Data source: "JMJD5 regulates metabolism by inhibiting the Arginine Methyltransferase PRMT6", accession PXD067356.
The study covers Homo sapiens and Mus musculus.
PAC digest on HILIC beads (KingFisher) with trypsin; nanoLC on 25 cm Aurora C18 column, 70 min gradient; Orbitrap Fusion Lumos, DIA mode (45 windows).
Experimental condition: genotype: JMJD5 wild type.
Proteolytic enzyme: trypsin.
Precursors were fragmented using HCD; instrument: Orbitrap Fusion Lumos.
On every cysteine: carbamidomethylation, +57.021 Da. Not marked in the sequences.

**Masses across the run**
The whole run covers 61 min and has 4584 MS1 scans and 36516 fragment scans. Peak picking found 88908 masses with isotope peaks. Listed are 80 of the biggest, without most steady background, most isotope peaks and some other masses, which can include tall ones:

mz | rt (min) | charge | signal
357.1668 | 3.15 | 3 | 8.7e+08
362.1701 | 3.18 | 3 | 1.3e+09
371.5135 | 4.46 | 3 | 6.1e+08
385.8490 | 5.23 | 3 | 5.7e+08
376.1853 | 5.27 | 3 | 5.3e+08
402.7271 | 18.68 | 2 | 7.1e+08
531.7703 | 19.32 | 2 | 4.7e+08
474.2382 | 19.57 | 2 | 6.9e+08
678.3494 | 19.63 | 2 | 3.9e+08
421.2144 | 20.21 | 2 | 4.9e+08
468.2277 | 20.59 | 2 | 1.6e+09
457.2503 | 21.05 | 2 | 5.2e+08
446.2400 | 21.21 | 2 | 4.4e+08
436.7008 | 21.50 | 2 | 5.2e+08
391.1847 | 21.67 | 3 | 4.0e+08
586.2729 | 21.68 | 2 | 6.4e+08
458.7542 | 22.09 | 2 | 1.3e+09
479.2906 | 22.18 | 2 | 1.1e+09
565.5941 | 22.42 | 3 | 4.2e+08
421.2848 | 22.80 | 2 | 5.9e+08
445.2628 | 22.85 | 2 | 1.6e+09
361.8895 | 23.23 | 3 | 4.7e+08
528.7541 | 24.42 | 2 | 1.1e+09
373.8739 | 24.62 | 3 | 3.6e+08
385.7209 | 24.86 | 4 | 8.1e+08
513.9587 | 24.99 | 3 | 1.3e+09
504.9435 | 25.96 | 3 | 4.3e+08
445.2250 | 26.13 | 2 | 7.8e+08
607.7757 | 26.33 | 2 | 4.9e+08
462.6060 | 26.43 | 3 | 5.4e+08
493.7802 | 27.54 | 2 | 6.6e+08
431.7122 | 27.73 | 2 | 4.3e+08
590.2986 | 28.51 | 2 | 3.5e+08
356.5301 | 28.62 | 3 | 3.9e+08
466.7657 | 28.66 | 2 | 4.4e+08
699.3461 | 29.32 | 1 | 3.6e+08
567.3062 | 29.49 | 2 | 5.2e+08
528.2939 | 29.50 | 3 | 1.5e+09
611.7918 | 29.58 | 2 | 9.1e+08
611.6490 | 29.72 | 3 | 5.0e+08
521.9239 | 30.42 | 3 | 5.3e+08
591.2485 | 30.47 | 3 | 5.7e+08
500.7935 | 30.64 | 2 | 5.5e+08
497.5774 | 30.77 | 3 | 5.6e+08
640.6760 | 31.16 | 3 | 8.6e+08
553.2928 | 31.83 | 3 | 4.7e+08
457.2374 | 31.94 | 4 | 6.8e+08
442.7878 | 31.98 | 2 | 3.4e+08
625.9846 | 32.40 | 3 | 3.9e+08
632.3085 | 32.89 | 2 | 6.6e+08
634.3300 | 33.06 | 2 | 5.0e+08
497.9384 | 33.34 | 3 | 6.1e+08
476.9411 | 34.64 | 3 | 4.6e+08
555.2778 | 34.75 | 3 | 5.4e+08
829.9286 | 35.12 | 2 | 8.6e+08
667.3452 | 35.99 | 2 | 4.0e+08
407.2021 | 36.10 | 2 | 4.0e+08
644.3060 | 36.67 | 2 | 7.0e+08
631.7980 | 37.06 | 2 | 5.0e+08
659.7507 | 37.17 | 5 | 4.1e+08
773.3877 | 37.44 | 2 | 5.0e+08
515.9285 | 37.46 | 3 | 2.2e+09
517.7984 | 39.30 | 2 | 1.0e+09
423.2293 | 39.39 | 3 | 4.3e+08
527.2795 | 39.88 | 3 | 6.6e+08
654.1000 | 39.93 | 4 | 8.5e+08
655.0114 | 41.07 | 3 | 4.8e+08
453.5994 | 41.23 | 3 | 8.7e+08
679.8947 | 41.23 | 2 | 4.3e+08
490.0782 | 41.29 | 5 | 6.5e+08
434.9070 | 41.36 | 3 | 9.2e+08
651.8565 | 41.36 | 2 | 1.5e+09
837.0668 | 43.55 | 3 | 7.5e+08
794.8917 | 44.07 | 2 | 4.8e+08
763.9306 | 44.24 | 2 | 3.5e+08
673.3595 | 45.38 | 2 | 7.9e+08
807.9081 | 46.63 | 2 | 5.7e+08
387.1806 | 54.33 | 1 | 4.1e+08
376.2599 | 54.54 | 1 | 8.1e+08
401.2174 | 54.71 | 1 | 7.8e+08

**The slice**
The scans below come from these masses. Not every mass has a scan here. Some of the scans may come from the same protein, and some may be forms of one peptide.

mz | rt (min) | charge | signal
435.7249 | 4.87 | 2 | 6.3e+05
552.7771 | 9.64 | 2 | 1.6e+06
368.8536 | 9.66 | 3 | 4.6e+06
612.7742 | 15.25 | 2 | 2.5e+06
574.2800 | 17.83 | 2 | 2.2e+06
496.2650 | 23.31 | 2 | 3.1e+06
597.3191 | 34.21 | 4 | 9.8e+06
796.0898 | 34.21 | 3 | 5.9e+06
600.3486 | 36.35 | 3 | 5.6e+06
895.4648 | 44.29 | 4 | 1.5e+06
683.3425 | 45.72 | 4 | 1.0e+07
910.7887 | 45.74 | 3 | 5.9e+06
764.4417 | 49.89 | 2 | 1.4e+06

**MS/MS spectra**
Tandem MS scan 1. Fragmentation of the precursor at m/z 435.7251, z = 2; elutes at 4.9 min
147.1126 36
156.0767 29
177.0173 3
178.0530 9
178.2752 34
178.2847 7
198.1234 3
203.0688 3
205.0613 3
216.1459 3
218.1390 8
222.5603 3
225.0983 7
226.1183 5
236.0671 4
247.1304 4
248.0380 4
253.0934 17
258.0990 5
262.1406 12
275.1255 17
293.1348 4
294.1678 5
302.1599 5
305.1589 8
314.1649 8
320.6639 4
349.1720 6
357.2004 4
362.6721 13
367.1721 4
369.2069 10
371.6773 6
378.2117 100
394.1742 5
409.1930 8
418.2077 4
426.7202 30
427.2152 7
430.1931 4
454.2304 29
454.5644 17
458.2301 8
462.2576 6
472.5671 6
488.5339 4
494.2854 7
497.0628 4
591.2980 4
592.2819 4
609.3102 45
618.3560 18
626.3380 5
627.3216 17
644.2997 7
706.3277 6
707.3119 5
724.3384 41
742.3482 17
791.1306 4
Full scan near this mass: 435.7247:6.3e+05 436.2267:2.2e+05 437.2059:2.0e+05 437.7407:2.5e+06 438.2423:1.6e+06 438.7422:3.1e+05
Best candidate: DHRLSDK (99%)
Fragment annotation:
147.1126 36 y1
156.0767 29 unassigned
177.0173 3 unassigned
178.0530 9 unassigned
178.2752 34 unassigned
178.2847 7 unassigned
198.1234 3 unassigned
203.0688 3 unassigned
205.0613 3 unassigned
216.1459 3 unassigned
218.1390 8 unassigned
222.5603 3 unassigned
225.0983 7 a2
226.1183 5 unassigned
236.0671 4 unassigned
247.1304 4 unassigned
248.0380 4 unassigned
253.0934 17 b2
258.0990 5 unassigned
262.1406 12 y2
275.1255 17 unassigned
293.1348 4 unassigned
294.1678 5 internal-HR
302.1599 5 unassigned
305.1589 8 b5^2
314.1649 8 unassigned
320.6639 4 unassigned
349.1720 6 y3
357.2004 4 unassigned
362.6721 13 b6^2
367.1721 4 unassigned
369.2069 10 y6-H2O^2
371.6773 6 unassigned
378.2117 100 y6^2
394.1742 5 unassigned
409.1930 8 b3
418.2077 4 unassigned
426.7202 30 prec-H2O^2
427.2152 7 prec-NH3^2
430.1931 4 unassigned
454.2304 29 unassigned
454.5644 17 unassigned
458.2301 8 unassigned
462.2576 6 y4
472.5671 6 unassigned
488.5339 4 unassigned
494.2854 7 internal-HRLS
497.0628 4 unassigned
591.2980 4 b5-H2O
592.2819 4 b5-NH3
609.3102 45 b5
618.3560 18 y5
626.3380 5 unassigned
627.3216 17 unassigned
644.2997 7 unassigned
706.3277 6 b6-H2O
707.3119 5 b6-NH3
724.3384 41 b6
742.3482 17 unassigned
791.1306 4 unassigned

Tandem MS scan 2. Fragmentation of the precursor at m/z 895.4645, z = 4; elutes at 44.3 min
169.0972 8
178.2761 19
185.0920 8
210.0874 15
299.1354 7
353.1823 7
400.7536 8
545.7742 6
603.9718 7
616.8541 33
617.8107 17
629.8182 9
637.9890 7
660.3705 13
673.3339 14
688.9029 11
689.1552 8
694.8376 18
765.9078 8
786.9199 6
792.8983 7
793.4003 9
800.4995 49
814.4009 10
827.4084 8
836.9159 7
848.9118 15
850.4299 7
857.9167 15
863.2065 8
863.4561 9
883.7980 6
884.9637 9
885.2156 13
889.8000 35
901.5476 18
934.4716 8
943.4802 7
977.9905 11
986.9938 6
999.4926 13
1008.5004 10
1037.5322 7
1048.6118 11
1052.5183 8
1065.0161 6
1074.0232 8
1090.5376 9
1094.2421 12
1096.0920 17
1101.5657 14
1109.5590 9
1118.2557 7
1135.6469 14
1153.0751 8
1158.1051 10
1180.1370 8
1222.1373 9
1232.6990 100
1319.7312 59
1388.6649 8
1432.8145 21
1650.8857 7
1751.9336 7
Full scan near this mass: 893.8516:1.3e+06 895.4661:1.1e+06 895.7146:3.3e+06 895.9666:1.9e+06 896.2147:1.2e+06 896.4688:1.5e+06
Best candidate: no confident match

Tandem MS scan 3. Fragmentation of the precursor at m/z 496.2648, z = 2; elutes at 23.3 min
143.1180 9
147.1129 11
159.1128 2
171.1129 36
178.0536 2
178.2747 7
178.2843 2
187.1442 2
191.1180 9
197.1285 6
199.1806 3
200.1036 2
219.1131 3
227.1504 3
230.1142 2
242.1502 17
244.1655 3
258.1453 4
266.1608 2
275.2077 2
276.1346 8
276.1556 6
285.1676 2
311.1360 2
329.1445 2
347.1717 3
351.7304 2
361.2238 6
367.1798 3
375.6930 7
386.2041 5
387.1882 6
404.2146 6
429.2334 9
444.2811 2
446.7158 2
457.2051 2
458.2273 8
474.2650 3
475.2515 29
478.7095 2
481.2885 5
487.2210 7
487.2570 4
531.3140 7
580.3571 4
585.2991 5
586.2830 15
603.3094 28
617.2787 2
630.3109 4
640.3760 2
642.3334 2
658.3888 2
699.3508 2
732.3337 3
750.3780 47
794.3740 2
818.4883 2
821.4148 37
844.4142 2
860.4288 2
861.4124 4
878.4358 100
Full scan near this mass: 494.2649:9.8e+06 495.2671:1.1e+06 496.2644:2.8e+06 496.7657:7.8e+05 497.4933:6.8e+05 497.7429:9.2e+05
Best candidate: LGAFQAQEK (99%)
Fragment annotation:
143.1180 9 a2
147.1129 11 y1
159.1128 2 unassigned
171.1129 36 b2
178.0536 2 unassigned
178.2747 7 unassigned
178.2843 2 unassigned
187.1442 2 unassigned
191.1180 9 internal-AF-CO
197.1285 6 unassigned
199.1806 3 unassigned
200.1036 2 internal-QA
219.1131 3 internal-AF
227.1504 3 unassigned
230.1142 2 unassigned
242.1502 17 b3
244.1655 3 unassigned
258.1453 4 y2-H2O
266.1608 2 unassigned
275.2077 2 unassigned
276.1346 8 internal-FQ
276.1556 6 y2
285.1676 2 unassigned
311.1360 2 internal-AQE-H2O
329.1445 2 internal-AQE
347.1717 3 internal-AFQ
351.7304 2 unassigned
361.2238 6 unassigned
367.1798 3 y6-NH3^2
375.6930 7 y6^2
386.2041 5 y3-H2O
387.1882 6 y3-NH3
404.2146 6 y3
429.2334 9 unassigned
444.2811 2 unassigned
446.7158 2 unassigned
457.2051 2 internal-QAQE
458.2273 8 y4-NH3
474.2650 3 unassigned
475.2515 29 y4
478.7095 2 unassigned
481.2885 5 unassigned
487.2210 7 unassigned
487.2570 4 prec-H2O^2
531.3140 7 unassigned
580.3571 4 unassigned
585.2991 5 y5-H2O
586.2830 15 y5-NH3
603.3094 28 y5
617.2787 2 unassigned
630.3109 4 unassigned
640.3760 2 unassigned
642.3334 2 unassigned
658.3888 2 unassigned
699.3508 2 b7-NH3
732.3337 3 unassigned
750.3780 47 y6
794.3740 2 unassigned
818.4883 2 unassigned
821.4148 37 y7
844.4142 2 unassigned
860.4288 2 y8-H2O
861.4124 4 y8-NH3
878.4358 100 y8

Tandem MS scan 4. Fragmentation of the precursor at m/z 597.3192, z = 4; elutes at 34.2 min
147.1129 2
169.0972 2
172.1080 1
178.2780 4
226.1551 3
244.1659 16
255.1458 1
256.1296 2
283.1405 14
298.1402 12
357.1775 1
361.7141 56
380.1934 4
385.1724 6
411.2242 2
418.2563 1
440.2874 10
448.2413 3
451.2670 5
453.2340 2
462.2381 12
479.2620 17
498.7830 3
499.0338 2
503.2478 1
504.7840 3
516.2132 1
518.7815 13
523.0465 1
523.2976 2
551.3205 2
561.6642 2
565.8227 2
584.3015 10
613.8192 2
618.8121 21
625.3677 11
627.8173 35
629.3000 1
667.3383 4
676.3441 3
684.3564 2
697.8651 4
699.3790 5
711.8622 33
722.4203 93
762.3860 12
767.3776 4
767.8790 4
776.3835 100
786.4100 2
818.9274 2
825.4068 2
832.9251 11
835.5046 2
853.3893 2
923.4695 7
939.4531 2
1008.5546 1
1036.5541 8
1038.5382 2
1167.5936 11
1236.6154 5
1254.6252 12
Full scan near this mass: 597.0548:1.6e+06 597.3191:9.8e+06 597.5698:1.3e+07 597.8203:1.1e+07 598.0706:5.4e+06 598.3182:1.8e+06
Best candidate: VSRNLESHLMSPAEIPGQPVPK (99%)
Fragment annotation:
147.1129 2 y1
169.0972 2 b2-H2O
172.1080 1 b3^2
178.2780 4 unassigned
226.1551 3 y2-H2O
244.1659 16 y2
255.1458 1 unassigned
256.1296 2 internal-SPA
283.1405 14 internal-PGQ
298.1402 12 internal-PAE
357.1775 1 internal-NLE
361.7141 56 y7^2
380.1934 4 internal-PGQP
385.1724 6 internal-SPAE
411.2242 2 internal-PAEI
418.2563 1 y8^2
440.2874 10 y4
448.2413 3 unassigned
451.2670 5 unassigned
453.2340 2 b8-H2O^2
462.2381 12 b8^2
479.2620 17 internal-PGQPV
498.7830 3 unassigned
499.0338 2 unassigned
503.2478 1 unassigned
504.7840 3 unassigned
516.2132 1 unassigned
518.7815 13 b9^2
523.0465 1 unassigned
523.2976 2 unassigned
551.3205 2 y5-NH3
561.6642 2 unassigned
565.8227 2 unassigned
584.3015 10 b10^2
613.8192 2 unassigned
618.8121 21 b11-H2O^2
625.3677 11 y6
627.8173 35 b11^2
629.3000 1 unassigned
667.3383 4 b12-H2O^2
676.3441 3 b12^2
684.3564 2 unassigned
697.8651 4 unassigned
699.3790 5 b6
711.8622 33 b13^2
722.4203 93 y7
762.3860 12 unassigned
767.3776 4 b14-H2O^2
767.8790 4 b14-H2O^2+i
776.3835 100 b14^2
786.4100 2 b7
818.9274 2 unassigned
825.4068 2 unassigned
832.9251 11 b15^2
835.5046 2 y8
853.3893 2 unassigned
923.4695 7 b8
939.4531 2 unassigned
1008.5546 1 a9
1036.5541 8 b9
1038.5382 2 unassigned
1167.5936 11 b10
1236.6154 5 b11-H2O
1254.6252 12 b11

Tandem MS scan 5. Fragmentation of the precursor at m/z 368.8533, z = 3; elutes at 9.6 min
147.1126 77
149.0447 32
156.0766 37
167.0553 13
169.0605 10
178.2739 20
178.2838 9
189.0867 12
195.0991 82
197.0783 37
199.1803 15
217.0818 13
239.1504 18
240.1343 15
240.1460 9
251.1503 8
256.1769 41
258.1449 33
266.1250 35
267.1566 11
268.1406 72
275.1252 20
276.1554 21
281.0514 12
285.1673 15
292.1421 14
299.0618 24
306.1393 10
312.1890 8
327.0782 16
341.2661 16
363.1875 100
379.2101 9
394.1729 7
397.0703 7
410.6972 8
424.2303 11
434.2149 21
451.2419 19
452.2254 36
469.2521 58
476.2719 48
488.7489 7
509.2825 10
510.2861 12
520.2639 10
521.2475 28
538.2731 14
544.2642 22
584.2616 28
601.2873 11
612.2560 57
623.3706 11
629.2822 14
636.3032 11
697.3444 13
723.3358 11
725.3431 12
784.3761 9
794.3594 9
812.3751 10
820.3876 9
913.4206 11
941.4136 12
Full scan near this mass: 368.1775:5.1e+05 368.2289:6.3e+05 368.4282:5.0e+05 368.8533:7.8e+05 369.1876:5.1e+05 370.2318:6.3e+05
Best candidate: QRPSCLSEK (99%)
Fragment annotation:
147.1126 77 y1
149.0447 32 unassigned
156.0766 37 unassigned
167.0553 13 unassigned
169.0605 10 unassigned
178.2739 20 unassigned
178.2838 9 unassigned
189.0867 12 internal-SE-CO
195.0991 82 unassigned
197.0783 37 unassigned
199.1803 15 unassigned
217.0818 13 internal-SE
239.1504 18 unassigned
240.1343 15 unassigned
240.1460 9 unassigned
251.1503 8 unassigned
256.1769 41 unassigned
258.1449 33 y2-H2O
266.1250 35 unassigned
267.1566 11 b2-H2O
268.1406 72 b2-NH3
275.1252 20 unassigned
276.1554 21 y2
281.0514 12 unassigned
285.1673 15 b2
292.1421 14 unassigned
299.0618 24 unassigned
306.1393 10 b5-H2O^2
312.1890 8 unassigned
327.0782 16 unassigned
341.2661 16 unassigned
363.1875 100 y3
379.2101 9 unassigned
394.1729 7 unassigned
397.0703 7 unassigned
410.6972 8 y7^2
424.2303 11 unassigned
434.2149 21 unassigned
451.2419 19 b4-H2O
452.2254 36 b4-NH3
469.2521 58 b4
476.2719 48 y4
488.7489 7 y8^2
509.2825 10 unassigned
510.2861 12 unassigned
520.2639 10 unassigned
521.2475 28 unassigned
538.2731 14 unassigned
544.2642 22 unassigned
584.2616 28 unassigned
601.2873 11 a5
612.2560 57 b5-NH3
623.3706 11 unassigned
629.2822 14 b5
636.3032 11 y5
697.3444 13 unassigned
723.3358 11 y6
725.3431 12 b6-NH3
784.3761 9 unassigned
794.3594 9 unassigned
812.3751 10 b7-NH3
820.3876 9 y7
913.4206 11 unassigned
941.4136 12 b8-NH3

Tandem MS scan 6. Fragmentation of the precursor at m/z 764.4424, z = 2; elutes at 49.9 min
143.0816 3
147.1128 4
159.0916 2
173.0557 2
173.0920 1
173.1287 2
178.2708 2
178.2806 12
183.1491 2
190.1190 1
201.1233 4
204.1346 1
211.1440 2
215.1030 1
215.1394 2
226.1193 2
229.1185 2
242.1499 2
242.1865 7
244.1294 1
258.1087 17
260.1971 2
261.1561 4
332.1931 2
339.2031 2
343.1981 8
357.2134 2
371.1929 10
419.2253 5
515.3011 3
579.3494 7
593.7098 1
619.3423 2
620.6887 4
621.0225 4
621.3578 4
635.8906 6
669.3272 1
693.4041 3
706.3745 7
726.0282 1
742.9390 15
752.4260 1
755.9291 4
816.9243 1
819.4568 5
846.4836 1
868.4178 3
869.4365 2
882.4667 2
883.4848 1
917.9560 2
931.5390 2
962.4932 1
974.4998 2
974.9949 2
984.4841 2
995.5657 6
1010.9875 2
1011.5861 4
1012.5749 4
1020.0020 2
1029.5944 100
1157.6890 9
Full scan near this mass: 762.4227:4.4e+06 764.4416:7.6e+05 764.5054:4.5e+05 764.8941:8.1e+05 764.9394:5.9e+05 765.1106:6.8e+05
Best candidate: (carb)-VDLKPLLSSLSANK (90%)
Fragment annotation:
143.0816 3 b1
147.1128 4 y1
159.0916 2 unassigned
173.0557 2 unassigned
173.0920 1 unassigned
173.1287 2 internal-LS-CO
178.2708 2 unassigned
178.2806 12 unassigned
183.1491 2 internal-PL-CO
190.1190 1 unassigned
201.1233 4 internal-LS
204.1346 1 unassigned
211.1440 2 internal-PL
215.1030 1 unassigned
215.1394 2 unassigned
226.1193 2 unassigned
229.1185 2 internal-DL
242.1499 2 unassigned
242.1865 7 internal-LK
244.1294 1 y2-NH3
258.1087 17 b2
260.1971 2 unassigned
261.1561 4 y2
332.1931 2 y3
339.2031 2 unassigned
343.1981 8 a3
357.2134 2 internal-DLK
371.1929 10 b3
419.2253 5 y4
515.3011 3 y10^2
579.3494 7 y11^2
593.7098 1 unassigned
619.3423 2 y6
620.6887 4 unassigned
621.0225 4 unassigned
621.3578 4 unassigned
635.8906 6 y12^2
669.3272 1 unassigned
693.4041 3 y13^2
706.3745 7 y7
726.0282 1 unassigned
742.9390 15 unassigned
752.4260 1 unassigned
755.9291 4 prec-NH3^2
816.9243 1 unassigned
819.4568 5 y8
846.4836 1 unassigned
868.4178 3 unassigned
869.4365 2 unassigned
882.4667 2 unassigned
883.4848 1 unassigned
917.9560 2 unassigned
931.5390 2 unassigned
962.4932 1 unassigned
974.4998 2 unassigned
974.9949 2 unassigned
984.4841 2 unassigned
995.5657 6 unassigned
1010.9875 2 unassigned
1011.5861 4 y10-H2O
1012.5749 4 y10-NH3
1020.0020 2 unassigned
1029.5944 100 y10
1157.6890 9 y11

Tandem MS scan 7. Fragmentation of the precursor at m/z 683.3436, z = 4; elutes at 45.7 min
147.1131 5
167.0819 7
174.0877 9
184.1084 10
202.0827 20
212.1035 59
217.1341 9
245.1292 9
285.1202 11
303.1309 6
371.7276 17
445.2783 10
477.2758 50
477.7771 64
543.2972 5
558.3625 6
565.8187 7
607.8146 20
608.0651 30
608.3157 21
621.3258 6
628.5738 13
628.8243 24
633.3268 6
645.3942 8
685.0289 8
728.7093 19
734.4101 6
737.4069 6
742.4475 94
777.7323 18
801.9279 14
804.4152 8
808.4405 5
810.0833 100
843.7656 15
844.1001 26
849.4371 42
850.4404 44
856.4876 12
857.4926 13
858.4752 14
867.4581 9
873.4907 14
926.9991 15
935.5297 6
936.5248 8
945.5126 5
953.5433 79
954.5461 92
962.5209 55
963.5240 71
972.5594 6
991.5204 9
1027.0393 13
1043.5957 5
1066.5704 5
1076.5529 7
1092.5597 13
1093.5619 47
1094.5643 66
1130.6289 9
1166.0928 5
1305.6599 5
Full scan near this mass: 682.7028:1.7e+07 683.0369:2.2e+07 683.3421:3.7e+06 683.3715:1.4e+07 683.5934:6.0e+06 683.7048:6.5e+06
Best candidate: NSTPFMAEHLEETLSAVTNNRQLK (99%)
Fragment annotation:
147.1131 5 y1
167.0819 7 unassigned
174.0877 9 a2
184.1084 10 unassigned
202.0827 20 b2
212.1035 59 unassigned
217.1341 9 unassigned
245.1292 9 unassigned
285.1202 11 b3-H2O
303.1309 6 b3
371.7276 17 unassigned
445.2783 10 unassigned
477.2758 50 unassigned
477.7771 64 y8-H2O^2
543.2972 5 unassigned
558.3625 6 unassigned
565.8187 7 y10^2
607.8146 20 y21^4
608.0651 30 y21^4+i
608.3157 21 y21^4+2i
621.3258 6 unassigned
628.5738 13 unassigned
628.8243 24 unassigned
633.3268 6 unassigned
645.3942 8 unassigned
685.0289 8 y18^3
728.7093 19 y19^3
734.4101 6 unassigned
737.4069 6 y13^2
742.4475 94 unassigned
777.7323 18 y20^3
801.9279 14 y14^2
804.4152 8 unassigned
808.4405 5 unassigned
810.0833 100 y21^3
843.7656 15 y22^3
844.1001 26 y22^3+i
849.4371 42 unassigned
850.4404 44 unassigned
856.4876 12 unassigned
857.4926 13 unassigned
858.4752 14 y15^2
867.4581 9 unassigned
873.4907 14 y7
926.9991 15 y16^2
935.5297 6 unassigned
936.5248 8 unassigned
945.5126 5 unassigned
953.5433 79 unassigned
954.5461 92 y8-H2O
962.5209 55 unassigned
963.5240 71 unassigned
972.5594 6 y8
991.5204 9 y17^2
1027.0393 13 y18^2
1043.5957 5 y9
1066.5704 5 unassigned
1076.5529 7 unassigned
1092.5597 13 y19^2
1093.5619 47 unassigned
1094.5643 66 unassigned
1130.6289 9 y10
1166.0928 5 y20^2
1305.6599 5 unassigned
Likely co-fragmented peptide: KLESYLDLMPNPSLAQVK, 3+, precursor 682.70. Ions: y4 445.2783, y5 558.3625, b5 621.3258, y6 645.3942, b6 734.4101, y7 742.4475, b7 849.4371, y8 856.4876, y9 953.5433, b8 962.5209, b9 1093.5619

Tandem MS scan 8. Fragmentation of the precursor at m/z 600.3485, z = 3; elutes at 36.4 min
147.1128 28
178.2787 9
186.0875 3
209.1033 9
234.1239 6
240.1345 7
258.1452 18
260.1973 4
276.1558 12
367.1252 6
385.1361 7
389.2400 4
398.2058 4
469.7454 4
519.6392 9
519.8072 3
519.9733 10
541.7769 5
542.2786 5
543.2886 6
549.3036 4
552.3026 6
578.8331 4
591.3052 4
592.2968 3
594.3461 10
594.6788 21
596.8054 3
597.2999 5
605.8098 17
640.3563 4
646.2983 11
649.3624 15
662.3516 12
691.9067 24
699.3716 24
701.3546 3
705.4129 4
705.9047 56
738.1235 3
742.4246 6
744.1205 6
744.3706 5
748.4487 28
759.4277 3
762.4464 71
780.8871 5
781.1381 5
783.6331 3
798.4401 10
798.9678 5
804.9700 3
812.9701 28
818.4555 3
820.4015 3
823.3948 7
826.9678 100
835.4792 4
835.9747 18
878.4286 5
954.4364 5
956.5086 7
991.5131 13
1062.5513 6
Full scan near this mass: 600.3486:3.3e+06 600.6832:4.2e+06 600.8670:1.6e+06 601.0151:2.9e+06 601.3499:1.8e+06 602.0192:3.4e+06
Best candidate: NALIRRMNQLSLLEK (90%)
Fragment annotation:
147.1128 28 y1
178.2787 9 unassigned
186.0875 3 b2
209.1033 9 unassigned
234.1239 6 unassigned
240.1345 7 unassigned
258.1452 18 y2-H2O
260.1973 4 unassigned
276.1558 12 y2
367.1252 6 unassigned
385.1361 7 unassigned
389.2400 4 y3
398.2058 4 unassigned
469.7454 4 unassigned
519.6392 9 unassigned
519.8072 3 unassigned
519.9733 10 unassigned
541.7769 5 unassigned
542.2786 5 unassigned
543.2886 6 unassigned
549.3036 4 b9^2
552.3026 6 unassigned
578.8331 4 unassigned
591.3052 4 unassigned
592.2968 3 unassigned
594.3461 10 prec-H2O^3
594.6788 21 prec-NH3^3
596.8054 3 unassigned
597.2999 5 unassigned
605.8098 17 unassigned
640.3563 4 b11-H2O^2
646.2983 11 unassigned
649.3624 15 b11^2
662.3516 12 unassigned
691.9067 24 unassigned
699.3716 24 unassigned
701.3546 3 unassigned
705.4129 4 unassigned
705.9047 56 b12^2
738.1235 3 unassigned
742.4246 6 y12-NH3^2
744.1205 6 unassigned
744.3706 5 unassigned
748.4487 28 unassigned
759.4277 3 unassigned
762.4464 71 b13^2
780.8871 5 unassigned
781.1381 5 unassigned
783.6331 3 unassigned
798.4401 10 unassigned
798.9678 5 y13-NH3^2
804.9700 3 unassigned
812.9701 28 unassigned
818.4555 3 b14-NH3^2
820.4015 3 unassigned
823.3948 7 unassigned
826.9678 100 b14^2
835.4792 4 unassigned
835.9747 18 unassigned
878.4286 5 unassigned
954.4364 5 unassigned
956.5086 7 unassigned
991.5131 13 unassigned
1062.5513 6 unassigned

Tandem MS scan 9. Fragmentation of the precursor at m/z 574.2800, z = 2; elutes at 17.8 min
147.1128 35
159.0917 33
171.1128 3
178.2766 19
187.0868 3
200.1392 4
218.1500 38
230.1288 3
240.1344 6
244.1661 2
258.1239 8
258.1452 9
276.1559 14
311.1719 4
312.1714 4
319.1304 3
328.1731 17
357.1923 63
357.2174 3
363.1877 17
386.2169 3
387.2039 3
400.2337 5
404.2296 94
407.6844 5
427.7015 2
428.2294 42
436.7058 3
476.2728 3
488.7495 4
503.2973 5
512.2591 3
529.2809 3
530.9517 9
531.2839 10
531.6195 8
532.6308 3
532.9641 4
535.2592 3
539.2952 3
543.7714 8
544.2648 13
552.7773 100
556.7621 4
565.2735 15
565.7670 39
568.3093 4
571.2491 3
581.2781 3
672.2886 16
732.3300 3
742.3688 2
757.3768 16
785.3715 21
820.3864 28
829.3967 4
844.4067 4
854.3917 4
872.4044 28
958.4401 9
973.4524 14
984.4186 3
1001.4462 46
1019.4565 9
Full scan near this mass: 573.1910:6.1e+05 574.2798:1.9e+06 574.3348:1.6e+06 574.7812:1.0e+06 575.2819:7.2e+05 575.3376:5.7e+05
Compared with scan 5, this peptide measures about 43.01 Da heavier. Shared peaks include scan 5's y1, y2, y3, y4, y7 and y8^2. Moved by the same mass: that scan's b2 to 328.1731, b4 to 512.2591, b5 to 672.2886.
Best candidate: (carb)-QRPSCLSEK (90%)
Fragment annotation:
147.1128 35 y1
159.0917 33 unassigned
171.1128 3 unassigned
178.2766 19 unassigned
187.0868 3 unassigned
200.1392 4 unassigned
218.1500 38 unassigned
230.1288 3 y4-NH3^2
240.1344 6 unassigned
244.1661 2 unassigned
258.1239 8 unassigned
258.1452 9 y2-H2O
276.1559 14 y2
311.1719 4 unassigned
312.1714 4 unassigned
319.1304 3 unassigned
328.1731 17 b2
357.1923 63 unassigned
357.2174 3 unassigned
363.1877 17 y3
386.2169 3 unassigned
387.2039 3 unassigned
400.2337 5 unassigned
404.2296 94 unassigned
407.6844 5 unassigned
427.7015 2 b7-H2O^2
428.2294 42 unassigned
436.7058 3 b7^2
476.2728 3 y4
488.7495 4 y8^2
503.2973 5 unassigned
512.2591 3 b4
529.2809 3 unassigned
530.9517 9 unassigned
531.2839 10 unassigned
531.6195 8 unassigned
532.6308 3 unassigned
532.9641 4 unassigned
535.2592 3 unassigned
539.2952 3 unassigned
543.7714 8 unassigned
544.2648 13 unassigned
552.7773 100 unassigned
556.7621 4 unassigned
565.2735 15 prec-H2O^2
565.7670 39 prec-NH3^2
568.3093 4 unassigned
571.2491 3 unassigned
581.2781 3 unassigned
672.2886 16 b5
732.3300 3 unassigned
742.3688 2 unassigned
757.3768 16 a6
785.3715 21 b6
820.3864 28 y7
829.3967 4 unassigned
844.4067 4 a7
854.3917 4 b7-H2O
872.4044 28 b7
958.4401 9 unassigned
973.4524 14 a8
984.4186 3 b8-NH3
1001.4462 46 b8
1019.4565 9 unassigned

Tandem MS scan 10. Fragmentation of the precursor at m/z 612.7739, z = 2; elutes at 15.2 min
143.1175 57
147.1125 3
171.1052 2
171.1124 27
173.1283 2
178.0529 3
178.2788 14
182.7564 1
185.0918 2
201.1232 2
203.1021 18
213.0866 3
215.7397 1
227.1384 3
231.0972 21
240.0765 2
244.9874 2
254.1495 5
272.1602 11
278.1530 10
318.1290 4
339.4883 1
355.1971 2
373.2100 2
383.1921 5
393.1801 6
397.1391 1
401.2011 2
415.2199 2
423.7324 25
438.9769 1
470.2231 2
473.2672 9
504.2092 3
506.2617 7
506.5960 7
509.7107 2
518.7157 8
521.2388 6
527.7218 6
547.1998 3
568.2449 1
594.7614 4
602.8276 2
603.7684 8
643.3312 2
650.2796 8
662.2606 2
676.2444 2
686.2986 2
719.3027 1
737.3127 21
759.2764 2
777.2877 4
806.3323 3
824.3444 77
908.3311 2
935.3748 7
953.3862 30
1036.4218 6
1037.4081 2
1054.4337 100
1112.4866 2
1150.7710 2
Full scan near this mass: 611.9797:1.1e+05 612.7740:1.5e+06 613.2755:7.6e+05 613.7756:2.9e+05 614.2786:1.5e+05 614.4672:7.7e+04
Best candidate: AVTESSEQDMK (99%)
Fragment annotation:
143.1175 57 a2
147.1125 3 y1
171.1052 2 unassigned
171.1124 27 b2
173.1283 2 internal-VT-CO
178.0529 3 unassigned
178.2788 14 unassigned
182.7564 1 unassigned
185.0918 2 unassigned
201.1232 2 internal-VT
203.1021 18 internal-TE-CO
213.0866 3 internal-TE-H2O
215.7397 1 unassigned
227.1384 3 unassigned
231.0972 21 internal-TE
240.0765 2 unassigned
244.9874 2 unassigned
254.1495 5 b3-H2O
272.1602 11 b3
278.1530 10 y2
318.1290 4 internal-TES
339.4883 1 unassigned
355.1971 2 unassigned
373.2100 2 a4
383.1921 5 b4-H2O
393.1801 6 y3
397.1391 1 unassigned
401.2011 2 b4
415.2199 2 unassigned
423.7324 25 unassigned
438.9769 1 unassigned
470.2231 2 b5-H2O
473.2672 9 unassigned
504.2092 3 y4-NH3
506.2617 7 unassigned
506.5960 7 unassigned
509.7107 2 unassigned
518.7157 8 y9-H2O^2
521.2388 6 y4
527.7218 6 y9^2
547.1998 3 unassigned
568.2449 1 y10-H2O^2
594.7614 4 unassigned
602.8276 2 unassigned
603.7684 8 prec-H2O^2
643.3312 2 unassigned
650.2796 8 y5
662.2606 2 unassigned
676.2444 2 unassigned
686.2986 2 b7-H2O
719.3027 1 y6-H2O
737.3127 21 y6
759.2764 2 unassigned
777.2877 4 unassigned
806.3323 3 y7-H2O
824.3444 77 y7
908.3311 2 unassigned
935.3748 7 y8-H2O
953.3862 30 y8
1036.4218 6 y9-H2O
1037.4081 2 y9-NH3
1054.4337 100 y9
1112.4866 2 unassigned
1150.7710 2 unassigned

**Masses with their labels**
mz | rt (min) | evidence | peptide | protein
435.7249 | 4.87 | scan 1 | DHRLSDK | EIF4ENIF1
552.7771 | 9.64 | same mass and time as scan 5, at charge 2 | QRPSCLSEK | EIF4ENIF1
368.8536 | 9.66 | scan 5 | QRPSCLSEK | EIF4ENIF1
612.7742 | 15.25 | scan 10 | AVTESSEQDMK | EHBP1
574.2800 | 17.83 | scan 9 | (carb)-QRPSCLSEK | EIF4ENIF1
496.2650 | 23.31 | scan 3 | LGAFQAQEK | PRIM1
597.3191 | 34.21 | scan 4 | VSRNLESHLMSPAEIPGQPVPK | EIF4ENIF1
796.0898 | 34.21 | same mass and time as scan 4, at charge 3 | VSRNLESHLMSPAEIPGQPVPK | EIF4ENIF1
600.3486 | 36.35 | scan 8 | NALIRRMNQLSLLEK | EHBP1
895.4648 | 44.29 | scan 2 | no label | -
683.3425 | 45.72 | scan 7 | NSTPFMAEHLEETLSAVTNNRQLK | EIF4ENIF1
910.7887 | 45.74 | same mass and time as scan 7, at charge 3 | NSTPFMAEHLEETLSAVTNNRQLK | EIF4ENIF1
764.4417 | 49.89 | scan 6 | (carb)-VDLKPLLSSLSANK | EIF4ENIF1

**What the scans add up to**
- Scans 1, 4, 5, 6, 7 and 9: 5 peptides of Eukaryotic translation initiation factor 4E transporter (EIF4ENIF1, Q9NRA8). These scans cover residues 46-54, 169-175, 407-420, 453-476 and 503-524 of its 985 residues.
- Scans 8 and 10: 2 peptides of EH domain-binding protein 1 (EHBP1, Q8NDI1). These scans cover residues 972-982 and 1127-1141 of its 1231 residues.